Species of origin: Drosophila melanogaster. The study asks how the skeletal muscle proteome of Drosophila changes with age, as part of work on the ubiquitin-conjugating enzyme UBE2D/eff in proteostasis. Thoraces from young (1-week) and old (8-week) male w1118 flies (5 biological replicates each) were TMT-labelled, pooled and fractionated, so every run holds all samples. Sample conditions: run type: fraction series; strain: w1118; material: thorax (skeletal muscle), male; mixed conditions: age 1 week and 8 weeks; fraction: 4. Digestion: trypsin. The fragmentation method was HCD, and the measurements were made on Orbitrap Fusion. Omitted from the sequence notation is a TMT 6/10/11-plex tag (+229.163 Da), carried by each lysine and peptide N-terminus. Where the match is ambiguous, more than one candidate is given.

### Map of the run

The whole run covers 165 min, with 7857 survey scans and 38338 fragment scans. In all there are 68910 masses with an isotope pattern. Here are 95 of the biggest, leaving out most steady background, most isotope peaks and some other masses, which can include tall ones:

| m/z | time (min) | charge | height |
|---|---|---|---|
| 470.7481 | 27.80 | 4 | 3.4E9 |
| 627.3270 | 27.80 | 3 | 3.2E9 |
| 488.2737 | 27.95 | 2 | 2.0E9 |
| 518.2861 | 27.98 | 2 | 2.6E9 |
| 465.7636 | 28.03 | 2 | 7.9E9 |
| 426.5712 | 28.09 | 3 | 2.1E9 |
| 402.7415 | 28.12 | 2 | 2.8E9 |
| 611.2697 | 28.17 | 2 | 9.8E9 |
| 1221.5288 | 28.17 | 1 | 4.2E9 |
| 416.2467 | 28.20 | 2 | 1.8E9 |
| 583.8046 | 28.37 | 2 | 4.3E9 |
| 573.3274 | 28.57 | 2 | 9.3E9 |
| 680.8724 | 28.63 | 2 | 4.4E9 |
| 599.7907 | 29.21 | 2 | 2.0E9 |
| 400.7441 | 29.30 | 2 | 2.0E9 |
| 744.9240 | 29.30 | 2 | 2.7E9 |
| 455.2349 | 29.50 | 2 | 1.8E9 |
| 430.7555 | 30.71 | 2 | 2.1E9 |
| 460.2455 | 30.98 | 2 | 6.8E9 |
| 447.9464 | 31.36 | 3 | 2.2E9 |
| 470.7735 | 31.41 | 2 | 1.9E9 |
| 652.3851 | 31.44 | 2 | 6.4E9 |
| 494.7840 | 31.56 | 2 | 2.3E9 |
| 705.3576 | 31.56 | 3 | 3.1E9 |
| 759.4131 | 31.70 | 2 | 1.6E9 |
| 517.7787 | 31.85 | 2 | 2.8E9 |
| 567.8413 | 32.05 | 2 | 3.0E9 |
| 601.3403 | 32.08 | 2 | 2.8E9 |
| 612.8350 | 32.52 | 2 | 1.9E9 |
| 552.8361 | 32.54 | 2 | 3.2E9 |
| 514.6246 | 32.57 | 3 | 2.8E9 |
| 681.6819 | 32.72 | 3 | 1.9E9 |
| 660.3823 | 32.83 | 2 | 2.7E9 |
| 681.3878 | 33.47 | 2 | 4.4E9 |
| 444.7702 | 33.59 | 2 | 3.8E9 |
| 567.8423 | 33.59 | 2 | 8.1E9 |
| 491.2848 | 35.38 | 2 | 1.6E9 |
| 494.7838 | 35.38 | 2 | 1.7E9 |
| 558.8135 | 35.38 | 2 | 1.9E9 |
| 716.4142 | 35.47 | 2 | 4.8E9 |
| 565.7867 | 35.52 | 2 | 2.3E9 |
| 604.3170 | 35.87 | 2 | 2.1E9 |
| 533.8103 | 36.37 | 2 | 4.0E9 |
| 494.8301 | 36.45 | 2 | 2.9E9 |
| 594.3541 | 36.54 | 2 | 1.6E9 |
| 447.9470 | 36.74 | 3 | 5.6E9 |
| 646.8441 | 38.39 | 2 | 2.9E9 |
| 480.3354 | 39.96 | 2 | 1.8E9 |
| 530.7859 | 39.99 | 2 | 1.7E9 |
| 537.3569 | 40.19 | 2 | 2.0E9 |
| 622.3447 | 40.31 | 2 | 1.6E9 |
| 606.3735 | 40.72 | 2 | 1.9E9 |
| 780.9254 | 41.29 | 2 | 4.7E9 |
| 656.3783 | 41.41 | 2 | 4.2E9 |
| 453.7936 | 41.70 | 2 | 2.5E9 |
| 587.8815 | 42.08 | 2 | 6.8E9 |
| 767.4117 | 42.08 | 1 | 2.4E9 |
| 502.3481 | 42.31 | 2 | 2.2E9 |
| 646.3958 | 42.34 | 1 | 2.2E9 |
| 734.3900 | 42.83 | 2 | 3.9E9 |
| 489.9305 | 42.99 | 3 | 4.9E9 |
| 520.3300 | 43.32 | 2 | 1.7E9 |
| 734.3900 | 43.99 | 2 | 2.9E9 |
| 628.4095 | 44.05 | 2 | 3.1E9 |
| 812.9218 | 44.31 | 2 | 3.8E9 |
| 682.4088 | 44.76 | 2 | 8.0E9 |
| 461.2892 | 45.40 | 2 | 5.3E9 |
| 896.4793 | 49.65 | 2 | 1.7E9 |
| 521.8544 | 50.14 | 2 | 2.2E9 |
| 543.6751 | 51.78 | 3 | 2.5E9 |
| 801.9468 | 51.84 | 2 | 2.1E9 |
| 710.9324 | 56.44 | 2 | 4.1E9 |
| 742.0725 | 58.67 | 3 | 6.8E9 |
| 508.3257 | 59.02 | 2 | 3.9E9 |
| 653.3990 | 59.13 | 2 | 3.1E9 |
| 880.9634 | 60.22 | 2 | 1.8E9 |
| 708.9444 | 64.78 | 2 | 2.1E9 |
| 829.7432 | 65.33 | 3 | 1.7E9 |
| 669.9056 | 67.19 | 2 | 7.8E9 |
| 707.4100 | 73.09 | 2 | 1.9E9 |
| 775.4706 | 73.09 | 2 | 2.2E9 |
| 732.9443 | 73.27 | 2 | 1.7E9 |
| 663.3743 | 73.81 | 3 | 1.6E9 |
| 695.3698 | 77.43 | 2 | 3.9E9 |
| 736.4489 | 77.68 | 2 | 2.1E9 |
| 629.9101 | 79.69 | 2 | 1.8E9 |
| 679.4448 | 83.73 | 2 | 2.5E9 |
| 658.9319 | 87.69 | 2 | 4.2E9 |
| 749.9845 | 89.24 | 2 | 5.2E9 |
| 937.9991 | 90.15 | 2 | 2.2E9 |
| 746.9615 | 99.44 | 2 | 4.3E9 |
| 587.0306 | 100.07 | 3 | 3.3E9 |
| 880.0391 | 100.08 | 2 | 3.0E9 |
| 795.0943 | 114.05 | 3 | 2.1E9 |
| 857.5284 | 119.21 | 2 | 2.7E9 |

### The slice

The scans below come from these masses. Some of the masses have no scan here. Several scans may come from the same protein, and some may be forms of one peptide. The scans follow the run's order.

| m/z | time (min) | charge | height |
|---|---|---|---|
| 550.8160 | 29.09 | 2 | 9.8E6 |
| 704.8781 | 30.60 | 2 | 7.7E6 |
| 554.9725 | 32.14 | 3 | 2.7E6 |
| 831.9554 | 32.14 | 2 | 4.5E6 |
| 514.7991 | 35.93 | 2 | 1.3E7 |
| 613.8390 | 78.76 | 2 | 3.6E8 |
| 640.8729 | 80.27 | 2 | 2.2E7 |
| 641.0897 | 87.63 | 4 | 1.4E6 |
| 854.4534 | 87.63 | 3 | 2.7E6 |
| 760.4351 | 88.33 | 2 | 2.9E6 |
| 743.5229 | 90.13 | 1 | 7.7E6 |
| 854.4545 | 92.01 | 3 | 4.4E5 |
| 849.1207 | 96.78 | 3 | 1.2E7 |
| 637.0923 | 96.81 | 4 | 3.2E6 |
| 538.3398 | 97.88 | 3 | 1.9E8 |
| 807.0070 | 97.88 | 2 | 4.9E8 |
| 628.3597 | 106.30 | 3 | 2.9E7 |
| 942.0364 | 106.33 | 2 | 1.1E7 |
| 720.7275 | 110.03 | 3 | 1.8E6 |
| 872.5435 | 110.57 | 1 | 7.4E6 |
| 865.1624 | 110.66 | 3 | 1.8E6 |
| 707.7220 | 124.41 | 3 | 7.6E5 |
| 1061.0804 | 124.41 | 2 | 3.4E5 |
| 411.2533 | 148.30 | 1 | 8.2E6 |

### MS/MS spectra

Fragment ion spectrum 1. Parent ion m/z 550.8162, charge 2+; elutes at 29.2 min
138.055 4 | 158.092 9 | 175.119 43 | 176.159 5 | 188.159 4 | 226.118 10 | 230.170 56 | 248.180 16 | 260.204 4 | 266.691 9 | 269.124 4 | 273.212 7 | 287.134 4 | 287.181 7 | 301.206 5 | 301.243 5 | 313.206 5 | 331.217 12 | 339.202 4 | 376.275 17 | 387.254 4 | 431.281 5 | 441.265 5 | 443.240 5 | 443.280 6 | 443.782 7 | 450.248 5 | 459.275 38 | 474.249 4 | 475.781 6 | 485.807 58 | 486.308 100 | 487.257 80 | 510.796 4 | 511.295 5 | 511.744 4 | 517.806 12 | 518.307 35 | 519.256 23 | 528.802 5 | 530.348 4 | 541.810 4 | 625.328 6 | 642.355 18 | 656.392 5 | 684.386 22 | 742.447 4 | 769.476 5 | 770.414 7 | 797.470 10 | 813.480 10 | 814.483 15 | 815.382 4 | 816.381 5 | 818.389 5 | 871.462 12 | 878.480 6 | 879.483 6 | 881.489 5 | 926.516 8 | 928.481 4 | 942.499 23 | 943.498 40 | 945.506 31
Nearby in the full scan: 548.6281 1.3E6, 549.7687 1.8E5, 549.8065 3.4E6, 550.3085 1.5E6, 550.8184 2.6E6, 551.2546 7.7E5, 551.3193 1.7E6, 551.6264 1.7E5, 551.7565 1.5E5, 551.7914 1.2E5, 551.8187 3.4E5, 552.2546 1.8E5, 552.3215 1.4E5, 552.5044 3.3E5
First choice: TQPQLER
Certainty: 0.98
Other possibilities: n/a
From: Protein sevenless (sev, P13368)
Marked peaks: 158.092 is y1-NH3, 175.119 is y1, 230.170 is tag ion, 287.134 is y2-NH3, 331.217 is b1, 339.202 is int PQL, 431.281 is a2, 441.265 is b2-H2O, 459.275 is b2, 541.810 is prec-H2O 2+, 625.328 is y5-NH3, 642.355 is y5, 656.392 is a4, 684.386 is b4, 769.476 is a5, 770.414 is y6, 797.470 is b5, 926.516 is b6

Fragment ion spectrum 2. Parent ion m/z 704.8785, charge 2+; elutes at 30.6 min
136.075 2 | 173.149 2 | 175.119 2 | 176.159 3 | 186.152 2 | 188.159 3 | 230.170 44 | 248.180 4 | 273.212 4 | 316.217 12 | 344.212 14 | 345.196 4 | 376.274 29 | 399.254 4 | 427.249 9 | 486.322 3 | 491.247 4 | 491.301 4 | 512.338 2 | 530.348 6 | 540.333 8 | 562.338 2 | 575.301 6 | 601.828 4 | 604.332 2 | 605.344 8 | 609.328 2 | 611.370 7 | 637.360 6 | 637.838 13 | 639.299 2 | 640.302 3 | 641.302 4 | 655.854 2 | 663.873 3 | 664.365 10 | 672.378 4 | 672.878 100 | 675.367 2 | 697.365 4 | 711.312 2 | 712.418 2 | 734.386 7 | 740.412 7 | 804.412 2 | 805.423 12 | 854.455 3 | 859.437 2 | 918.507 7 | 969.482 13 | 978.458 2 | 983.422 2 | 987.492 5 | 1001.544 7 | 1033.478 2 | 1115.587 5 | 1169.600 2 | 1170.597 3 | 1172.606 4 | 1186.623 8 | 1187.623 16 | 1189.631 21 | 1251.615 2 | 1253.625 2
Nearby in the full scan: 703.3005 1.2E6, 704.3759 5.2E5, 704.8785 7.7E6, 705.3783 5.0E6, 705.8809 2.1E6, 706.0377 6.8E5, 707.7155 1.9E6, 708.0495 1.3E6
First choice: NM[Oxidation]LAENDK
Certainty: 0.99
Other possibilities: n/a
From: peptidylprolyl isomerase (Fkbp14, Q9XZ54)
Marked peaks: 230.170 is tag ion, 316.217 is a1, 344.212 is b1, 376.274 is y1, 427.249 is b2-CH4SO, 491.247 is b2, 491.301 is y2, 540.333 is b3-CH4SO, 604.332 is b3, 605.344 is y3, 611.370 is b4-CH4SO, 672.878 is prec-CH4SO 2+, 675.367 is b4, 734.386 is y4, 740.412 is b5-CH4SO, 804.412 is b5, 805.423 is y5, 854.455 is b6-CH4SO, 918.507 is y6, 969.482 is b7-CH4SO, 1001.544 is y7-CH4SO, 1033.478 is b7

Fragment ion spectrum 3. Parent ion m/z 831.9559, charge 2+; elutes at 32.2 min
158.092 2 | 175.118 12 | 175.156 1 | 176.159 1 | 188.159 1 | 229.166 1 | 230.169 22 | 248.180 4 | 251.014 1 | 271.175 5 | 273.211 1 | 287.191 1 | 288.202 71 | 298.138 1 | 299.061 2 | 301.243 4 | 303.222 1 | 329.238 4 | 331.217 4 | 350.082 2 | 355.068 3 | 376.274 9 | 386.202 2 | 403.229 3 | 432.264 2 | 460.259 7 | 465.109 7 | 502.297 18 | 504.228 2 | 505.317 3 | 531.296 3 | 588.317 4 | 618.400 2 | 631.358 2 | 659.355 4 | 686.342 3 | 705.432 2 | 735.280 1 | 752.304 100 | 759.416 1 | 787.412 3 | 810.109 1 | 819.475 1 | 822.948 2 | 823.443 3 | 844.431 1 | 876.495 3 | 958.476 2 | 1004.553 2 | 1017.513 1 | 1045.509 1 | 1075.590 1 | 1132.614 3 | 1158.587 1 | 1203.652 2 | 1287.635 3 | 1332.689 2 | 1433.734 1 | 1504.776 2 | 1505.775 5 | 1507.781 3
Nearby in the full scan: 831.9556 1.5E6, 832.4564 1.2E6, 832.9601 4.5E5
First choice: TEAGAQGNSLEK
Certainty: 0.99
Other possibilities: n/a
From: Protein DOP1 homolog (CG15099, A1ZBE8)
Marked peaks: 230.169 is tag ion, 303.222 is a1, 331.217 is b1, 376.274 is y1, 432.264 is a2, 460.259 is b2, 505.317 is y2, 531.296 is b3, 588.317 is b4, 618.400 is y3, 631.358 is a5, 659.355 is b5, 705.432 is y4, 759.416 is a6, 787.412 is b6, 819.475 is y5, 822.948 is prec-H2O 2+, 823.443 is prec-NH3 2+, 844.431 is b7, 876.495 is y6, 958.476 is b8, 1004.553 is y7, 1017.513 is a9, 1045.509 is b9, 1075.590 is y8, 1132.614 is y9, 1158.587 is b10, 1203.652 is y10, 1287.635 is b11, 1332.689 is y11

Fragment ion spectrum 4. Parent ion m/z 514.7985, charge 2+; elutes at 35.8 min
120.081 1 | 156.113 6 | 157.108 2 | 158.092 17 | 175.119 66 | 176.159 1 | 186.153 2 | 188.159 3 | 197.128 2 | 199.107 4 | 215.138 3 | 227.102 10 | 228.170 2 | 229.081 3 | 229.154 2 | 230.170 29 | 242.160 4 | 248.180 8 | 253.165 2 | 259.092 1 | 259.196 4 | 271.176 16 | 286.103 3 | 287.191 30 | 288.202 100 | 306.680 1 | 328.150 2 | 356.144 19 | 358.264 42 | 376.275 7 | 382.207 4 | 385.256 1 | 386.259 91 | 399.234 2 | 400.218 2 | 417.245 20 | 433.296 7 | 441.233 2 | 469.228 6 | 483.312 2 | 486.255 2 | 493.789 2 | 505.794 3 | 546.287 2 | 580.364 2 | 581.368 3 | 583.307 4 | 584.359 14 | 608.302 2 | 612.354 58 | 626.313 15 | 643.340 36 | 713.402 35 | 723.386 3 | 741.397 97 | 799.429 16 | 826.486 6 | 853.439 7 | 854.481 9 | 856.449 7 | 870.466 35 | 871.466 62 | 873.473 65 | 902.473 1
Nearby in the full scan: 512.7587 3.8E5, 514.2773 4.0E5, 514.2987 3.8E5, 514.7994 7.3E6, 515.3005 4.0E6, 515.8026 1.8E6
First choice: GVPEELR
Certainty: 0.99
Other possibilities: n/a
From: Miles to go, isoform E (mtgo, B7YZW3)
Marked peaks: 157.108 is y1-H2O, 158.092 is y1-NH3, 175.119 is y1, 197.128 is int VP, 199.107 is int PE-CO, 227.102 is int PE, 230.170 is tag ion, 259.092 is int EE, 259.196 is a1, 271.176 is y2-NH3, 287.191 is b1, 288.202 is y2, 356.144 is int PEE, 358.264 is a2, 386.259 is b2, 399.234 is y3-H2O, 400.218 is y3-NH3, 417.245 is y3, 469.228 is int PEEL, 483.312 is b3, 505.794 is prec-H2O 2+, 546.287 is y4, 584.359 is a4, 612.354 is b4, 626.313 is y5-NH3, 643.340 is y5, 713.402 is a5, 723.386 is b5-H2O, 741.397 is b5, 826.486 is a6, 854.481 is b6

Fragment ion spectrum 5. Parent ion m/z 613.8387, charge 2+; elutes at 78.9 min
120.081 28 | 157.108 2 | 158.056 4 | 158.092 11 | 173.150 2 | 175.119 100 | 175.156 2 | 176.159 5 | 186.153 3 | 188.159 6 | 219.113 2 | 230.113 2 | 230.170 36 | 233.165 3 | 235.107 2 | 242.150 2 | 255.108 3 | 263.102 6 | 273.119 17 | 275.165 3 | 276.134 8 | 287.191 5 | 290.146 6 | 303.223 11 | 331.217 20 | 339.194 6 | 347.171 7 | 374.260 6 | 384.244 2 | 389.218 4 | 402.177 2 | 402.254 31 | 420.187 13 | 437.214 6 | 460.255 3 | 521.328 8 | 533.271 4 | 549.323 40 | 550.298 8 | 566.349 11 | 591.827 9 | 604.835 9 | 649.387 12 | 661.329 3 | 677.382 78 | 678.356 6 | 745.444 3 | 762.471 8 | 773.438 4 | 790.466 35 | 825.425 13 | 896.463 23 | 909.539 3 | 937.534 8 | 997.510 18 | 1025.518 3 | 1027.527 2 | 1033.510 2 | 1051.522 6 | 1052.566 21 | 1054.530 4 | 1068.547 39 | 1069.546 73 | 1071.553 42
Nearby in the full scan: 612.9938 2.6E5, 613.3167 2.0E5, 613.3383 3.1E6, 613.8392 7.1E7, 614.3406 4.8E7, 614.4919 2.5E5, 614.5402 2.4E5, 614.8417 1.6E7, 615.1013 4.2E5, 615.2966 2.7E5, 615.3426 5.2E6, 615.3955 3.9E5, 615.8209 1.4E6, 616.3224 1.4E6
First choice: TAFQLFDR
Certainty: 0.99
Other possibilities: n/a
From: Isoform A of Electrogenic aspartate/glutamate antiporter Aralar, mitochondrial (Aralar, Q9VA73-2) (or a close relative)
Marked peaks: 120.081 is F immonium, 157.108 is y1-H2O, 158.092 is y1-NH3, 175.119 is y1, 219.113 is int AF, 230.170 is tag ion, 235.107 is int FD-CO, 242.150 is int QL, 263.102 is int FD, 273.119 is y2-NH3, 276.134 is int FQ, 290.146 is y2, 303.223 is a1, 331.217 is b1, 347.171 is int AFQ, 374.260 is a2, 384.244 is b2-H2O, 389.218 is int FQL, 402.254 is b2, 420.187 is y3-NH3, 437.214 is y3, 460.255 is int AFQL, 521.328 is a3, 533.271 is y4-NH3, 549.323 is b3, 550.298 is y4, 604.835 is prec-H2O 2+, 649.387 is a4, 661.329 is y5-NH3, 677.382 is b4, 678.356 is y5, 762.471 is a5, 773.438 is b5-NH3, 790.466 is b5, 825.425 is y6, 896.463 is y7, 909.539 is a6, 937.534 is b6, 1052.566 is b7

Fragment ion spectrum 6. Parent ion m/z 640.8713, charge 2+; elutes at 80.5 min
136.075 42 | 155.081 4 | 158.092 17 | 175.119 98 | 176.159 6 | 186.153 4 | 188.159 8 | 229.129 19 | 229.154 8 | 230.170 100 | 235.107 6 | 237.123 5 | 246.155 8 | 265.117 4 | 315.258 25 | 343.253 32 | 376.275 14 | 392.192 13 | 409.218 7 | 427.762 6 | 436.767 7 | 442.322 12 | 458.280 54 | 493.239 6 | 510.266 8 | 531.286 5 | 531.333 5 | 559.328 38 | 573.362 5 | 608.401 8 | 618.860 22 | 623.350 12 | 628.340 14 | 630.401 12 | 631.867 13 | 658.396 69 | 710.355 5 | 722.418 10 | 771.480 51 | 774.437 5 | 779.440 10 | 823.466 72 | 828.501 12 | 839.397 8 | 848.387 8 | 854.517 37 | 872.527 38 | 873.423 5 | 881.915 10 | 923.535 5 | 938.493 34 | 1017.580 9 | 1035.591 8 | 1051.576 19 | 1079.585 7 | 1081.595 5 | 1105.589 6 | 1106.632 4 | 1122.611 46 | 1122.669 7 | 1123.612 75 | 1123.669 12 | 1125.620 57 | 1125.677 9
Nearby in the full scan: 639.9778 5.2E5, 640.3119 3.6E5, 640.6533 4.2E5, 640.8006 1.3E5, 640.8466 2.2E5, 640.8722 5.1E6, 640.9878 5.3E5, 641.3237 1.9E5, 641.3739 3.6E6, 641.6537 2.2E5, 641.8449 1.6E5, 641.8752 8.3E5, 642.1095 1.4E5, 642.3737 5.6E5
First choice: LDTVLTYAR
Certainty: 0.99
Other possibilities: n/a
From: IP11040p (Dmel\CG18547, Q9VGF3)
Marked peaks: 136.075 is Y immonium, 158.092 is y1-NH3, 175.119 is y1, 229.129 is y2-NH3, 230.170 is tag ion, 235.107 is int YA, 237.123 is int TY-CO, 246.155 is y2, 265.117 is int TY, 315.258 is a1, 343.253 is b1, 392.192 is y3-NH3, 409.218 is y3, 458.280 is b2, 493.239 is y4-NH3, 510.266 is y4, 531.333 is a3, 559.328 is b3, 623.350 is y5, 630.401 is a4, 631.867 is prec-H2O 2+, 658.396 is b4, 722.418 is y6, 771.480 is b5, 823.466 is y7, 854.517 is b6-H2O, 872.527 is b6, 938.493 is y8, 1017.580 is b7-H2O, 1035.591 is b7, 1106.632 is b8

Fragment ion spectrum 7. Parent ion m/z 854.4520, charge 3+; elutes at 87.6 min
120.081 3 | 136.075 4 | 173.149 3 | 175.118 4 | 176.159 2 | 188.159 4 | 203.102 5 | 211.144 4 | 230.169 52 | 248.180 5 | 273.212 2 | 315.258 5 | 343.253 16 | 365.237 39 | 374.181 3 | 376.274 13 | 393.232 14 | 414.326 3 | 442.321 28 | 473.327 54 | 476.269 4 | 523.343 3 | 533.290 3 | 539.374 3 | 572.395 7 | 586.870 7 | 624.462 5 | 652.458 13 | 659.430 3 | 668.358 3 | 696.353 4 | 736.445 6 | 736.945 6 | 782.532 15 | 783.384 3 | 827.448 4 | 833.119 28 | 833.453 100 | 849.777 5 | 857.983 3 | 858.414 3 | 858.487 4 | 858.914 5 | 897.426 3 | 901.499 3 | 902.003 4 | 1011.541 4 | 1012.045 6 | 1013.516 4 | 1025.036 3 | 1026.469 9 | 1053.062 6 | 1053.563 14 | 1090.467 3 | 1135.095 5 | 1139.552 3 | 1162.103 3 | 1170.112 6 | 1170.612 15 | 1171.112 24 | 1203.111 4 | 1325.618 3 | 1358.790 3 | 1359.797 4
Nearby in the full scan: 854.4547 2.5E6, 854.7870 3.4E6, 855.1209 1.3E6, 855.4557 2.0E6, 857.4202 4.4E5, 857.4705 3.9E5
First choice: YM[Oxidation]GYSNEIGESFRPLVPK
Certainty: 0.99
Other possibilities: n/a
From: Mitochondrial fission process protein 1 (bs13c01.y1, Q9VX02)
Marked peaks: 120.081 is F immonium, 136.075 is Y immonium, 230.169 is tag ion, 365.237 is a1, 376.274 is y1, 393.232 is b1, 473.327 is y2, 476.269 is b2-CH4SO, 533.290 is b3-CH4SO, 572.395 is y3, 586.870 is y8 2+, 696.353 is b4-CH4SO, 736.445 is y11 2+, 736.945 is y11 2+ isotope, 782.532 is y5, 783.384 is b5-CH4SO, 833.119 is prec-CH4SO 3+, 857.983 is y13 2+, 858.487 is y13 2+ isotope, 897.426 is b6-CH4SO, 901.499 is y14 2+, 902.003 is y14 2+ isotope, 1011.541 is y16 2+, 1012.045 is y16 2+ isotope, 1026.469 is b7-CH4SO, 1090.467 is b7, 1139.552 is b8-CH4SO, 1325.618 is b10-CH4SO, 1358.790 is y10, 1359.797 is y10 isotope

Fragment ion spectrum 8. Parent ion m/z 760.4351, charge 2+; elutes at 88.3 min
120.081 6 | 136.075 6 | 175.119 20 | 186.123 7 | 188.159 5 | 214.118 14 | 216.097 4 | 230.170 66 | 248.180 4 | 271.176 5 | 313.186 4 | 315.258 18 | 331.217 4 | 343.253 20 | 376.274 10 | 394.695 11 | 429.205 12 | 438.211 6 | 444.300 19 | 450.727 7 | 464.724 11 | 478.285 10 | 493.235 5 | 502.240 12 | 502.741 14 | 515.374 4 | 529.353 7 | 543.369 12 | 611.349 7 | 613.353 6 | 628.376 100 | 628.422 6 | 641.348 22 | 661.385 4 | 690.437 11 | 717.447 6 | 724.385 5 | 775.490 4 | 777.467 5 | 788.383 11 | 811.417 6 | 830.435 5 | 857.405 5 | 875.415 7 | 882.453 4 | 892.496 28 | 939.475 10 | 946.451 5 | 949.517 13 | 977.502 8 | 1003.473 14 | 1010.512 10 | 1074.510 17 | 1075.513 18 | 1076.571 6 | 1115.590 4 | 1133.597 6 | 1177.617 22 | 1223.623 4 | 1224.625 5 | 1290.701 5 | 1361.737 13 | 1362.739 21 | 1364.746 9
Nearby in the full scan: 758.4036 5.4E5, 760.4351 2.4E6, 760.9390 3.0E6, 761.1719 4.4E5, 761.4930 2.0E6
First choice: ITVFSDGPSVIR
Certainty: 0.99
Other possibilities: n/a
From: CTP synthase (Ctps, Q9VUL1)
Marked peaks: 120.081 is F immonium, 175.119 is y1, 230.170 is tag ion, 271.176 is y2-NH3, 315.258 is a1, 343.253 is b1, 444.300 is b2, 515.374 is a3, 543.369 is b3, 611.349 is y6-NH3, 628.376 is y6, 690.437 is b4, 777.467 is b5, 830.435 is y8, 892.496 is b6, 949.517 is b7, 977.502 is y9, 1076.571 is y10, 1115.590 is b9-H2O, 1133.597 is b9, 1177.617 is y11

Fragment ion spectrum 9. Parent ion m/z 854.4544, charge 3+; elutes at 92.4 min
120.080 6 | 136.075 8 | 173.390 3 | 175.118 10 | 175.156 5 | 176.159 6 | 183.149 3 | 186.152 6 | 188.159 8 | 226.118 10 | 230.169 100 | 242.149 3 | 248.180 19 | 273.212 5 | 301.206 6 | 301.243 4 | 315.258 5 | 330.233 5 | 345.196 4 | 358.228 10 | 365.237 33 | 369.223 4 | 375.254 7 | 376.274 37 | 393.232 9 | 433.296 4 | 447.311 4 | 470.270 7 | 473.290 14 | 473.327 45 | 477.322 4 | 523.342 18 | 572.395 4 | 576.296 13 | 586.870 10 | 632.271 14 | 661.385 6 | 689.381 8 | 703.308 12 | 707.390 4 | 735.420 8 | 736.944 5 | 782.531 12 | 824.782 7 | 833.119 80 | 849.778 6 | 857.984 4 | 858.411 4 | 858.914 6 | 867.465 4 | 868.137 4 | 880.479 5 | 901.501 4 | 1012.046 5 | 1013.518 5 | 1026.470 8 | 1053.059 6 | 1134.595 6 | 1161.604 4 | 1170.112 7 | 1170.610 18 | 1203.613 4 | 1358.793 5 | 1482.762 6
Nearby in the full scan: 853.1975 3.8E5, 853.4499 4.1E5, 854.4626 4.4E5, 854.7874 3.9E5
Same precursor as scan 7, but 5 min later. The peaks in common include that scan's y1, y2, y3, y5, y8 2+, y10, y13 2+ and y14 2+.
First choice: YM[Oxidation]GYSNEIGESFRPLVPK
Certainty: 0.99
Other possibilities: n/a
From: Mitochondrial fission process protein 1 (bs13c01.y1, Q9VX02)
Marked peaks: 120.080 is F immonium, 136.075 is Y immonium, 230.169 is tag ion, 365.237 is a1, 376.274 is y1, 393.232 is b1, 473.327 is y2, 572.395 is y3, 586.870 is y8 2+, 782.531 is y5, 833.119 is prec-CH4SO 3+, 857.984 is y13 2+, 901.501 is y14 2+, 1026.470 is b7-CH4SO, 1358.793 is y10
Probably mixed in: ATAPPPDVVPQIEVETVDTPPR (3+), giving 175.118 is y1, 369.223 is y3, 470.270 is y4, 473.290 is b3, 1013.518 is y9

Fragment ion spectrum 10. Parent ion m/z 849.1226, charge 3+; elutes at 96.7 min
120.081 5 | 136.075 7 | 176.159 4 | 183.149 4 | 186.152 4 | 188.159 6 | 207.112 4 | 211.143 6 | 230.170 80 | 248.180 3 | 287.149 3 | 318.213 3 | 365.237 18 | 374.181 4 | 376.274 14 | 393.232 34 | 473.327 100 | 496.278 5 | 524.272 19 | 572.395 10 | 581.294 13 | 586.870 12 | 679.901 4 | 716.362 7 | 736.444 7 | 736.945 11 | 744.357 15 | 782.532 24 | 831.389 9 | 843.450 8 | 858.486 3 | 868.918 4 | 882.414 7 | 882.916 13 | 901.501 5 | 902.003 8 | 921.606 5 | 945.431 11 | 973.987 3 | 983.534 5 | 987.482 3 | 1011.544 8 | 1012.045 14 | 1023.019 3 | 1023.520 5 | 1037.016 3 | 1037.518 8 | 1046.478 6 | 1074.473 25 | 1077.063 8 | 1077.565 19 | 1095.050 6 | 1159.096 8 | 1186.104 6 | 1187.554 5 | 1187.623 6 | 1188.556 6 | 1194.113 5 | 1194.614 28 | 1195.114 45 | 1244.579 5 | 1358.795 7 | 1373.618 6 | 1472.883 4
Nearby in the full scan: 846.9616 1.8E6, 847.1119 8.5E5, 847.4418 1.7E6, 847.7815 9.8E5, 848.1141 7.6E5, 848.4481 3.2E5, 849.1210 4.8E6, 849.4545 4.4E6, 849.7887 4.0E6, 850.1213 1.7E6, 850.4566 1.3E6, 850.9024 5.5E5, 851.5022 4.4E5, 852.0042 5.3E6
Relative to scan 7, this peptide measures about 15.99 Da lighter. The peaks in common include scan 7's y2, y3, y5, y8 2+, y10, y11 2+, y14 2+ and y16 2+. Shifted by that mass: that scan's b7 to 1074.473.
First choice: YMGYSNEIGESFRPLVPK
Certainty: 0.99
Other possibilities: n/a
From: Mitochondrial fission process protein 1 (bs13c01.y1, Q9VX02)
Marked peaks: 120.081 is F immonium, 136.075 is Y immonium, 183.149 is int PL-CO, 211.143 is int PL, 230.170 is tag ion, 365.237 is a1, 376.274 is y1, 393.232 is b1, 473.327 is y2, 496.278 is a2, 524.272 is b2, 572.395 is y3, 581.294 is b3, 586.870 is y8 2+, 679.901 is y10 2+, 716.362 is a4, 736.444 is y11 2+, 736.945 is y11 2+ isotope, 744.357 is b4, 782.532 is y5, 831.389 is b5, 843.450 is prec-NH3 3+, 882.414 is b13 2+, 882.916 is b13 2+ isotope, 901.501 is y14 2+, 902.003 is y14 2+ isotope, 921.606 is y6-NH3, 945.431 is b6, 987.482 is b15 2+, 1011.544 is y16 2+, 1012.045 is y16 2+ isotope, 1037.016 is b16 2+, 1037.518 is b16 2+ isotope, 1046.478 is a7, 1074.473 is b7, 1077.063 is y17 2+, 1077.565 is y17 2+ isotope, 1187.554 is b8, 1188.556 is b8 isotope, 1244.579 is b9, 1358.795 is y10, 1373.618 is b10

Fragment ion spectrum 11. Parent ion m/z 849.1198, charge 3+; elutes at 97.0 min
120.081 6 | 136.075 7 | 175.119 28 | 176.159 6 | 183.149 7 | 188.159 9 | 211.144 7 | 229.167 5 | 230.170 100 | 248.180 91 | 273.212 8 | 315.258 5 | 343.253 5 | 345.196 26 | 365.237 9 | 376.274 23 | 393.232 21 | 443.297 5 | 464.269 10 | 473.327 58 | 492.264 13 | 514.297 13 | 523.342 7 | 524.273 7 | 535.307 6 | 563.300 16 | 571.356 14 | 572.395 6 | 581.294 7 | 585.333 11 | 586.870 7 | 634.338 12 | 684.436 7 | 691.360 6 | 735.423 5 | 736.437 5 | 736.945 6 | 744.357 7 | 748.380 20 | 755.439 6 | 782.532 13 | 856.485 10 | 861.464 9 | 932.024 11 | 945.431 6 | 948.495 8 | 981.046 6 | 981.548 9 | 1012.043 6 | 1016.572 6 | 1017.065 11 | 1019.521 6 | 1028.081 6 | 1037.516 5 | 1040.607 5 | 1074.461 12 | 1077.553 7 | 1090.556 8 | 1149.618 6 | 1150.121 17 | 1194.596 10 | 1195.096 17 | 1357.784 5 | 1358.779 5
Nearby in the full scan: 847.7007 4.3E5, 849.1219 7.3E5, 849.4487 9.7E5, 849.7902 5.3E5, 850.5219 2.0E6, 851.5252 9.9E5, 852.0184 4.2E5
The same precursor as scan 10 and at about the same time. Shared peaks include that scan's b4, b6, y1, y2, y3, y5, y8 2+ and y11 2+.
First choice: YMGYSNEIGESFRPLVPK
Certainty: 0.99
Other possibilities: n/a
From: Mitochondrial fission process protein 1 (bs13c01.y1, Q9VX02)
Marked peaks: 120.081 is F immonium, 136.075 is Y immonium, 230.170 is tag ion, 365.237 is a1, 376.274 is y1, 393.232 is b1, 473.327 is y2, 524.273 is b2, 572.395 is y3, 581.294 is b3, 586.870 is y8 2+, 736.437 is y11 2+, 736.945 is y11 2+ isotope, 744.357 is b4, 782.532 is y5, 945.431 is b6

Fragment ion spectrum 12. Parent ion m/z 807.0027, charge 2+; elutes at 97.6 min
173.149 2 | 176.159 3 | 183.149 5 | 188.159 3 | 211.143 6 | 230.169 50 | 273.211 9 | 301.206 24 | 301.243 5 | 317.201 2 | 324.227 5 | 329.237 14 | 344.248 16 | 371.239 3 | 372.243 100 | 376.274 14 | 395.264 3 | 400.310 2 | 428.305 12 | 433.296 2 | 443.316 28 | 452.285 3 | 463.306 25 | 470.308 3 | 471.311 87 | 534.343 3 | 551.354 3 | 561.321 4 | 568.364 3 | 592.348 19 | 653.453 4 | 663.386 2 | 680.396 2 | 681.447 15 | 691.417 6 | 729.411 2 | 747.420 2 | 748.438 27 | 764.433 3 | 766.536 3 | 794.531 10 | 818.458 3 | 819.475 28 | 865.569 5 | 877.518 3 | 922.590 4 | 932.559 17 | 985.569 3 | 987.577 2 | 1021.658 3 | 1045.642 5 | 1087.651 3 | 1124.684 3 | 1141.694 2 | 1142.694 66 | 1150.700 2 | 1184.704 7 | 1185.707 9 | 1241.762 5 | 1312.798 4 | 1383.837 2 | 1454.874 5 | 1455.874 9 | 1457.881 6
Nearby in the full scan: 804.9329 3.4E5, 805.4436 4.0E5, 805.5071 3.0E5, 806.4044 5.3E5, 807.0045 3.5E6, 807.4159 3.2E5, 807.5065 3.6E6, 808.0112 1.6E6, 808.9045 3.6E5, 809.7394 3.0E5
First choice: AAVPLLAGVESK
Certainty: 0.99
Other possibilities: n/a
From: Isoform A of Electrogenic aspartate/glutamate antiporter Aralar, mitochondrial (Aralar, Q9VA73-2) (or a close relative)
Marked peaks: 183.149 is int PL-CO, 211.143 is int PL, 230.169 is tag ion, 273.211 is a1, 301.206 is b1, 324.227 is int PLL, 344.248 is a2, 372.243 is b2, 376.274 is y1, 395.264 is int PLLA, 443.316 is a3, 452.285 is int PLLAG, 463.306 is y2, 471.311 is b3, 551.354 is int PLLAGV, 568.364 is b4, 592.348 is y3, 653.453 is a5, 681.447 is b5, 691.417 is y4, 748.438 is y5, 766.536 is a6, 794.531 is b6, 819.475 is y6, 865.569 is b7, 922.590 is b8, 932.559 is y7, 1021.658 is b9, 1045.642 is y8, 1124.684 is y9-H2O, 1142.694 is y9, 1150.700 is b10, 1241.762 is y10, 1312.798 is y11
Probably mixed in: VVPPILTETGK (2+), giving 428.305 is b2, 433.296 is y2, 534.343 is y3, 663.386 is y4, 764.433 is y5, 877.518 is y6, 1087.651 is y8, 1184.704 is y9

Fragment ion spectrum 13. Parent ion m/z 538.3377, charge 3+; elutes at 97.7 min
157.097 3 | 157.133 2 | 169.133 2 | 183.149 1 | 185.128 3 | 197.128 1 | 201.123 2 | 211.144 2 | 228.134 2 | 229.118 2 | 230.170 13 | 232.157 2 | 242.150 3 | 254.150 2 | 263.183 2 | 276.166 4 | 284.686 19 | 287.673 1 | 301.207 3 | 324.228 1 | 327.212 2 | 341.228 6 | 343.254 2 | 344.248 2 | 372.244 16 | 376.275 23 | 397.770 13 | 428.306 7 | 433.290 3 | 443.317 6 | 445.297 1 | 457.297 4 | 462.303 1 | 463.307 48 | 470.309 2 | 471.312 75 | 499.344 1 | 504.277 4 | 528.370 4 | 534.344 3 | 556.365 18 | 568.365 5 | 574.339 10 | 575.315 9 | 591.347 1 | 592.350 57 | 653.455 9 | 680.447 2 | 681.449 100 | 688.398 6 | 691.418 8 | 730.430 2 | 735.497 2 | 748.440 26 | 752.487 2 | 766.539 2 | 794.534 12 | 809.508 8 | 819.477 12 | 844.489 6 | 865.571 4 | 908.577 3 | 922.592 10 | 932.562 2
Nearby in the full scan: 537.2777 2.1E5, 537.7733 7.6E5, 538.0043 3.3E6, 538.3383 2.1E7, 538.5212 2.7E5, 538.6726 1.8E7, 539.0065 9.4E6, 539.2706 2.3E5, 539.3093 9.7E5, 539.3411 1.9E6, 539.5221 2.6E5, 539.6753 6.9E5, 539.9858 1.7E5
The same neutral mass as scan 12, in a different charge state and at about the same time. Recurring here: that scan's b8, y1, y2, y3, y4, y5, y6 and y7.
First choice: AAVPLLAGVESK
Certainty: 0.99
Other possibilities: n/a
From: Isoform A of Electrogenic aspartate/glutamate antiporter Aralar, mitochondrial (Aralar, Q9VA73-2) (or a close relative)
Marked peaks: 157.097 is int GV, 157.133 is int LA-CO, 169.133 is int VP-CO, 183.149 is int PL-CO, 185.128 is int LA, 197.128 is int VP, 201.123 is int VE-CO, 211.144 is int PL, 228.134 is int AGV, 229.118 is int VE, 230.170 is tag ion, 232.157 is y2 2+, 242.150 is int LAG, 287.673 is y3-H2O 2+, 301.207 is b1, 324.228 is int PLL, 344.248 is a2, 372.244 is b2, 376.275 is y1, 443.317 is a3, 445.297 is y2-H2O, 463.307 is y2, 471.312 is b3, 568.365 is b4, 574.339 is y3-H2O, 592.350 is y3, 653.455 is a5, 681.449 is b5, 691.418 is y4, 730.430 is y5-H2O, 748.440 is y5, 766.539 is a6, 794.534 is b6, 819.477 is y6, 865.571 is b7, 922.592 is b8, 932.562 is y7

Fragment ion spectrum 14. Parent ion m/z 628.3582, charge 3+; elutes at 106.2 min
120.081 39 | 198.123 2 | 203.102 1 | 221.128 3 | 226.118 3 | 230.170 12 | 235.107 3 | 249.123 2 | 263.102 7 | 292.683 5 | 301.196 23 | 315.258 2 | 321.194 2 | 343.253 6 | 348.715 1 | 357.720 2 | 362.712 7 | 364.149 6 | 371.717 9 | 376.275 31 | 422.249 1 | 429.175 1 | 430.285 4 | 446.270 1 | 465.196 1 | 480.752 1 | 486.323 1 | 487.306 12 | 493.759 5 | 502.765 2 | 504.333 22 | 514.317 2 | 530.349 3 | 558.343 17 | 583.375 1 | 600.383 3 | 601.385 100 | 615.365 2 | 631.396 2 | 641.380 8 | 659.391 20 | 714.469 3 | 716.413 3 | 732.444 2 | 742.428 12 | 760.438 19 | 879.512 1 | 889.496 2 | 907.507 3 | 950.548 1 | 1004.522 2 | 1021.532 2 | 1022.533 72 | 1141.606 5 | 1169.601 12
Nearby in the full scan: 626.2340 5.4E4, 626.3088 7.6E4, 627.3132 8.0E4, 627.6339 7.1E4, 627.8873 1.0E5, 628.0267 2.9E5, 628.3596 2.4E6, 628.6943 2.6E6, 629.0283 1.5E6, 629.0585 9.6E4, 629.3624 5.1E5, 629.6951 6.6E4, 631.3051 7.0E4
First choice: ISGATTFDFIPQK
Certainty: 0.99
Other possibilities: n/a
From: Calcium/calmodulin-dependent protein kinase type II alpha chain (CaMKII, Q00168)
Marked peaks: 120.081 is F immonium, 198.123 is int PQ-CO, 203.102 is int TT, 221.128 is int TF-CO, 226.118 is int PQ, 230.170 is tag ion, 235.107 is int FD-CO, 249.123 is int TF, 263.102 is int FD, 292.683 is y3-NH3 2+, 301.196 is y3 2+, 315.258 is a1, 343.253 is b1, 364.149 is int TFD, 376.275 is y1, 430.285 is b2, 465.196 is int TTFD, 486.323 is y2-H2O, 487.306 is b3, 504.333 is y2, 530.349 is a4, 558.343 is b4, 583.375 is y3-H2O, 601.385 is y3, 631.396 is a5, 641.380 is b5-H2O, 659.391 is b5, 714.469 is y4, 732.444 is a6, 742.428 is b6-H2O, 760.438 is b6, 879.512 is a7, 889.496 is b7-H2O, 907.507 is b7, 1004.522 is b8-H2O, 1022.533 is b8, 1141.606 is a9, 1169.601 is b9

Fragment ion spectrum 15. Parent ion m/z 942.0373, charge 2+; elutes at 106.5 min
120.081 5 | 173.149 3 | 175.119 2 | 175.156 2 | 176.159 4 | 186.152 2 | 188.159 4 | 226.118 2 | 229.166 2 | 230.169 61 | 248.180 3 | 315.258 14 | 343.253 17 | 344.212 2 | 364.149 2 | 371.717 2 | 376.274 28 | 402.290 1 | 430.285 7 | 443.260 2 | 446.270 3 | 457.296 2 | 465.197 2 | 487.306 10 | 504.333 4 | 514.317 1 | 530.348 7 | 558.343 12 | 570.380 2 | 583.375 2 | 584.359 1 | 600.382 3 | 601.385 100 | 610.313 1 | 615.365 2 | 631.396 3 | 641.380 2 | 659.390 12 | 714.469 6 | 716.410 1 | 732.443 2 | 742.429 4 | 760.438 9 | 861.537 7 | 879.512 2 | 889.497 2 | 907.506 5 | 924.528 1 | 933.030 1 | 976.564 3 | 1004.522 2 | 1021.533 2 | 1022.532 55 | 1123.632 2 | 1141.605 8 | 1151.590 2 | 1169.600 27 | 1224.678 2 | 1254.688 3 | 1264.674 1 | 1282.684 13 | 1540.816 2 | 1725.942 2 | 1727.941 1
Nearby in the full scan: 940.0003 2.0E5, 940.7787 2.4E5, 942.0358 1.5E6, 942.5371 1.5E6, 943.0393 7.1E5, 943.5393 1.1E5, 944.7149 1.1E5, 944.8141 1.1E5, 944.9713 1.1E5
The same neutral mass as scan 14, at another charge and at about the same time. Shared peaks include that scan's b6, b7, b8, b9, y1, y2, y3 and y4.
First choice: ISGATTFDFIPQK
Certainty: 0.99
Other possibilities: n/a
From: Calcium/calmodulin-dependent protein kinase type II alpha chain (CaMKII, Q00168)
Marked peaks: 120.081 is F immonium, 226.118 is int PQ, 230.169 is tag ion, 315.258 is a1, 343.253 is b1, 364.149 is int TFD, 376.274 is y1, 402.290 is a2, 430.285 is b2, 465.197 is int TTFD, 487.306 is b3, 504.333 is y2, 530.348 is a4, 558.343 is b4, 583.375 is y3-H2O, 584.359 is y3-NH3, 601.385 is y3, 631.396 is a5, 641.380 is b5-H2O, 659.390 is b5, 714.469 is y4, 732.443 is a6, 742.429 is b6-H2O, 760.438 is b6, 861.537 is y5, 879.512 is a7, 889.497 is b7-H2O, 907.506 is b7, 933.030 is prec-H2O 2+, 976.564 is y6, 1004.522 is b8-H2O, 1022.532 is b8, 1123.632 is y7, 1141.605 is a9, 1151.590 is b9-H2O, 1169.600 is b9, 1224.678 is y8, 1254.688 is a10, 1264.674 is b10-H2O, 1282.684 is b10, 1540.816 is y12

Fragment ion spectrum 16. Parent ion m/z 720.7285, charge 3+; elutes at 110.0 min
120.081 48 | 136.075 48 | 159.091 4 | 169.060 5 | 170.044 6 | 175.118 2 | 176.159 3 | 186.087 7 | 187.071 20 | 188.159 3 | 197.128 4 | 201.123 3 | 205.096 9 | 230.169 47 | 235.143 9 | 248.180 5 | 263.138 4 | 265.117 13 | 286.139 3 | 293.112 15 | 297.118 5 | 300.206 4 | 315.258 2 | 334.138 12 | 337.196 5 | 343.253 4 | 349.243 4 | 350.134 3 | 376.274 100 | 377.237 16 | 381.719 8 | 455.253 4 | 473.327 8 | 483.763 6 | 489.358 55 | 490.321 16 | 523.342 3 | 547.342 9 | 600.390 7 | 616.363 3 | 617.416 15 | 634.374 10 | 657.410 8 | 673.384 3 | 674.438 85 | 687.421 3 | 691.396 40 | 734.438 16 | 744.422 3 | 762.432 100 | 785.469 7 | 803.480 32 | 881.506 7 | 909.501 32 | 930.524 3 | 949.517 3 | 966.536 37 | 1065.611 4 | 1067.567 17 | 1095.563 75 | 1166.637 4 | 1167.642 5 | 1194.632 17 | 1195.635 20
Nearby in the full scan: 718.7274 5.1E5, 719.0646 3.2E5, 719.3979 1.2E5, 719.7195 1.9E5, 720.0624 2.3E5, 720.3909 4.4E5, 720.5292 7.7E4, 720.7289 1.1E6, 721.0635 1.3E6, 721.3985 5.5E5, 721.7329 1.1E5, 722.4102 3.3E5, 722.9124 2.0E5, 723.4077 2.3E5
First choice: FLGSGAFGEVYEGQLK
Certainty: 0.99
Other possibilities: n/a
From: Protein sevenless (sev, P13368)
Marked peaks: 120.081 is F immonium, 136.075 is Y immonium, 169.060 is int GE-H2O, 186.087 is int GQ, 187.071 is int GE, 205.096 is int FG, 230.169 is tag ion, 235.143 is int VY-CO, 263.138 is int VY, 265.117 is int YE-CO, 286.139 is int GEV, 293.112 is int YE, 334.138 is int FGE, 349.243 is a1, 350.134 is int YEG, 376.274 is y1, 377.237 is b1, 489.358 is y2, 490.321 is b2, 547.342 is b3, 600.390 is y3-NH3, 616.363 is b4-H2O, 617.416 is y3, 634.374 is b4, 657.410 is y4-NH3, 673.384 is b5-H2O, 674.438 is y4, 691.396 is b5, 734.438 is a6, 744.422 is b6-H2O, 762.432 is b6, 785.469 is y5-H2O, 803.480 is y5, 881.506 is a7, 909.501 is b7, 949.517 is y6-NH3, 1065.611 is y7, 1067.567 is a9, 1095.563 is b9, 1166.637 is a10, 1167.642 is a10 isotope, 1194.632 is b10, 1195.635 is b10 isotope

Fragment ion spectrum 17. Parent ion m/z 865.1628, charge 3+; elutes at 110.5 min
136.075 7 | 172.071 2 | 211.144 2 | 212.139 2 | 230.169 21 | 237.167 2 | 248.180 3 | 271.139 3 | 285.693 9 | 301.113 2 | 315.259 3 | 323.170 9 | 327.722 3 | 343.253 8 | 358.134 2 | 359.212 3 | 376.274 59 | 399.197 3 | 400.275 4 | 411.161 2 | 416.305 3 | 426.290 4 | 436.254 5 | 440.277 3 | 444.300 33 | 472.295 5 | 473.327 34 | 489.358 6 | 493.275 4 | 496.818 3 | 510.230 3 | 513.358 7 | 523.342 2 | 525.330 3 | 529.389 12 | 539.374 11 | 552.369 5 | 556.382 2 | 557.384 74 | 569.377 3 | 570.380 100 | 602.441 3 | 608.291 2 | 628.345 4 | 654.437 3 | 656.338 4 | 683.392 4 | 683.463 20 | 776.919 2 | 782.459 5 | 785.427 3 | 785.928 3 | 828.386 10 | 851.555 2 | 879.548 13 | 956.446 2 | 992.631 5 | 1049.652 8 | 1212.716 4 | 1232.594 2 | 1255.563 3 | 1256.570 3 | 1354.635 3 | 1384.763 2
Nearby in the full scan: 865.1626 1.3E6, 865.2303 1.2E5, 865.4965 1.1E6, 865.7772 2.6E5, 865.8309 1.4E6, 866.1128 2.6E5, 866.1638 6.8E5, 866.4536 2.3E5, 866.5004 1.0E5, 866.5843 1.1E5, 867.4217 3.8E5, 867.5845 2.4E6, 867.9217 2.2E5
First choice: LTIPPQLGYGDQGAGNVIPPK
Certainty: 0.99
Other possibilities: n/a
From: peptidylprolyl isomerase (Fkbp14, Q9XZ54)
Marked peaks: 136.075 is Y immonium, 172.071 is int GN, 211.144 is int IP, 230.169 is tag ion, 237.167 is y2 2+, 271.139 is int GNV, 285.693 is y3 2+, 301.113 is int GDQ, 315.259 is a1, 323.170 is int PPQ, 343.253 is b1, 358.134 is int GDQG, 376.274 is y1, 416.305 is a2, 426.290 is b2-H2O, 436.254 is int IPPQ, 440.277 is y6-NH3 2+, 444.300 is b2, 473.327 is y2, 493.275 is int PPQLG, 529.389 is a3, 539.374 is b3-H2O, 552.369 is y3-H2O, 557.384 is b3, 570.380 is y3, 654.437 is b4, 656.338 is int PPQLGY, 683.463 is y4, 851.555 is a6, 879.548 is b6, 992.631 is b7, 1049.652 is b8, 1212.716 is b9, 1384.763 is b11

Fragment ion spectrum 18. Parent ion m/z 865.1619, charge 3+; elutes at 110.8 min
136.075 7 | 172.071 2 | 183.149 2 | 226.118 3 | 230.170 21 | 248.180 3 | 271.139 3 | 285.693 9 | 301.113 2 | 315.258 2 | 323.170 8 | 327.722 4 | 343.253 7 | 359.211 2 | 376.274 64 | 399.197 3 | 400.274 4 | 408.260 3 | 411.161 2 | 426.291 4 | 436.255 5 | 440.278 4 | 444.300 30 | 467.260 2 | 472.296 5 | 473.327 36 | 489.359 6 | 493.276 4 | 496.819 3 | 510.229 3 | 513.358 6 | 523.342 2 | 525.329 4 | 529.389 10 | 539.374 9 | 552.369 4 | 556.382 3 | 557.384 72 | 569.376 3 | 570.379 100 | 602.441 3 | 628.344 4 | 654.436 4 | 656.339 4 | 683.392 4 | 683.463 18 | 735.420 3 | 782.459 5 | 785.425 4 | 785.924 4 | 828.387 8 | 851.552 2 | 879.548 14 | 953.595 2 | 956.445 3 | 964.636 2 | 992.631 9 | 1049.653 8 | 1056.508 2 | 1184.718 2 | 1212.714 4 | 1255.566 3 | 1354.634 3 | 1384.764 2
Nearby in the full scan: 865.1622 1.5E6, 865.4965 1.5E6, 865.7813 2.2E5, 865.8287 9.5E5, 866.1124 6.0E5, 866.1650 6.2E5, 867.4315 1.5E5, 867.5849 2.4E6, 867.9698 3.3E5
Same precursor as scan 17 and at about the same time. Shared peaks include scan 17's b8, b9, b11, y1, y2, y3, y3 2+ and y4.
First choice: LTIPPQLGYGDQGAGNVIPPK
Certainty: 0.99
Other possibilities: n/a
From: peptidylprolyl isomerase (Fkbp14, Q9XZ54)
Marked peaks: 136.075 is Y immonium, 172.071 is int GN, 226.118 is int PQ, 230.170 is tag ion, 271.139 is int GNV, 285.693 is y3 2+, 301.113 is int GDQ, 315.258 is a1, 323.170 is int PPQ, 343.253 is b1, 376.274 is y1, 426.291 is b2-H2O, 436.255 is int IPPQ, 440.278 is y6-NH3 2+, 444.300 is b2, 473.327 is y2, 493.276 is int PPQLG, 529.389 is a3, 539.374 is b3-H2O, 552.369 is y3-H2O, 557.384 is b3, 570.379 is y3, 654.436 is b4, 656.339 is int PPQLGY, 683.463 is y4, 851.552 is a6, 879.548 is b6, 953.595 is y7, 964.636 is a7, 992.631 is b7, 1049.653 is b8, 1184.718 is a9, 1212.714 is b9, 1384.764 is b11

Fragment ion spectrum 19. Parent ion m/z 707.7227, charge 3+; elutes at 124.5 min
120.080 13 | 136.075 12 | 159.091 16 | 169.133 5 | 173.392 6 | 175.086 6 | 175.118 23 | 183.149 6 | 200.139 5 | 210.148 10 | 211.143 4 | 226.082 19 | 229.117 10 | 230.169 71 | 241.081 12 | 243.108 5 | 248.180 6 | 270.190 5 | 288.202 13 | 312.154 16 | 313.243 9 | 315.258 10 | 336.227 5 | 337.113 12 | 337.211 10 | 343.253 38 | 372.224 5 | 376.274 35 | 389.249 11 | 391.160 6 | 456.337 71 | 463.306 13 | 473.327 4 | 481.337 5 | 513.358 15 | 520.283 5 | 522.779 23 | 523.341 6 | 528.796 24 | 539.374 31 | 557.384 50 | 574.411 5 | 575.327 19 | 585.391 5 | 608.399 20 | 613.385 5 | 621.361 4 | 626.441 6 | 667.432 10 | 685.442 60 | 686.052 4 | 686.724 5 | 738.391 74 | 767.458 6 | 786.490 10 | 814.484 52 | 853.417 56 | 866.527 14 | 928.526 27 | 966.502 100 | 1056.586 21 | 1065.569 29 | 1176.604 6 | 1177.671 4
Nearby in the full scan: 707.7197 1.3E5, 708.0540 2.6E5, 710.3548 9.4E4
First choice: LLTQENQVLDYWTLR
Certainty: 0.99
Other possibilities: n/a
From: Trio (trio, Q7KY09)
Marked peaks: 136.075 is Y immonium, 159.091 is W immonium, 175.118 is y1, 229.117 is int LD, 230.169 is tag ion, 243.108 is int NQ, 270.190 is y2-H2O, 288.202 is y2, 315.258 is a1, 343.253 is b1, 372.224 is y3-NH3, 389.249 is y3, 456.337 is b2, 539.374 is b3-H2O, 557.384 is b3, 575.327 is y4, 667.432 is b4-H2O, 685.442 is b4, 738.391 is y5, 786.490 is a5, 814.484 is b5, 853.417 is y6, 928.526 is b6, 966.502 is y7, 1056.586 is b7, 1065.569 is y8, 1176.604 is y9-NH3

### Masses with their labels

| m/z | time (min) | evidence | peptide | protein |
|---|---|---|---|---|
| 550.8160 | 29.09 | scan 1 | TQPQLER | sev |
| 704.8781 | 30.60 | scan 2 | NM[Oxidation]LAENDK | Fkbp14 |
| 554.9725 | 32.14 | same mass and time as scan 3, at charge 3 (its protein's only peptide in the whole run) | TEAGAQGNSLEK | CG15099 (rests on one peptide) |
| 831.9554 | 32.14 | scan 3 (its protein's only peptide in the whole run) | TEAGAQGNSLEK | CG15099 (rests on one peptide) |
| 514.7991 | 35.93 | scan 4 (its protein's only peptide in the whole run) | GVPEELR | mtgo (rests on one peptide) |
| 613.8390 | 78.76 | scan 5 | TAFQLFDR | Aralar (or a close relative) |
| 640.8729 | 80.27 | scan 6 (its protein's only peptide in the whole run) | LDTVLTYAR | IP11040p (Q9VGF3) (rests on one peptide) |
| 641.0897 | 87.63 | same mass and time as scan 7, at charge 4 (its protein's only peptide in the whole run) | YM[Oxidation]GYSNEIGESFRPLVPK | bs13c01.y1 (rests on one peptide) |
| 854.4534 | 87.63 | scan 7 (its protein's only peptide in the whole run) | YM[Oxidation]GYSNEIGESFRPLVPK | bs13c01.y1 (rests on one peptide) |
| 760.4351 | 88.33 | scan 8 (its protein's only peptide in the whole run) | ITVFSDGPSVIR | Ctps (rests on one peptide) |
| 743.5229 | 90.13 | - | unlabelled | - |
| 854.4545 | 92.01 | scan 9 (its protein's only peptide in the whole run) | YM[Oxidation]GYSNEIGESFRPLVPK | bs13c01.y1 (rests on one peptide) |
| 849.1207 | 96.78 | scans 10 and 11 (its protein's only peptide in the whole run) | YMGYSNEIGESFRPLVPK | bs13c01.y1 (rests on one peptide) |
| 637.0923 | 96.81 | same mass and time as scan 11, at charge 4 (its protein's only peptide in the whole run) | YMGYSNEIGESFRPLVPK | bs13c01.y1 (rests on one peptide) |
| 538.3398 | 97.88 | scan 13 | AAVPLLAGVESK | Aralar (or a close relative) |
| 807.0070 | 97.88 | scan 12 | AAVPLLAGVESK | Aralar (or a close relative) |
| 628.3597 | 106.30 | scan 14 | ISGATTFDFIPQK | CaMKII |
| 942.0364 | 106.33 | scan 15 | ISGATTFDFIPQK | CaMKII |
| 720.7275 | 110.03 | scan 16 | FLGSGAFGEVYEGQLK | sev |
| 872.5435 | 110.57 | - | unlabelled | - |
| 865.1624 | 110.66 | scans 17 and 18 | LTIPPQLGYGDQGAGNVIPPK | Fkbp14 |
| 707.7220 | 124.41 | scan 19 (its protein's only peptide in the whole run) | LLTQENQVLDYWTLR | trio (rests on one peptide) |
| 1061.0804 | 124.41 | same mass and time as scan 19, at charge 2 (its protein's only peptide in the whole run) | LLTQENQVLDYWTLR | trio (rests on one peptide) |
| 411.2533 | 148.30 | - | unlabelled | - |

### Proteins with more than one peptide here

- Scans 1 and 16: 2 peptides of Protein sevenless (sev, P13368). These scans cover residues 312-318 and 2214-2229 of its 2554 residues.
- Scans 2, 17 and 18: 2 peptides of peptidylprolyl isomerase (Fkbp14, Q9XZ54). These scans cover residues 140-160 and 219-226 of its 256 residues.
- Scans 5, 12 and 13: 2 peptides of Isoform A of Electrogenic aspartate/glutamate antiporter Aralar, mitochondrial (Aralar, Q9VA73-2). These scans cover residues 99-106 and 648-659 of its 682 residues. Each could also come from a close relative.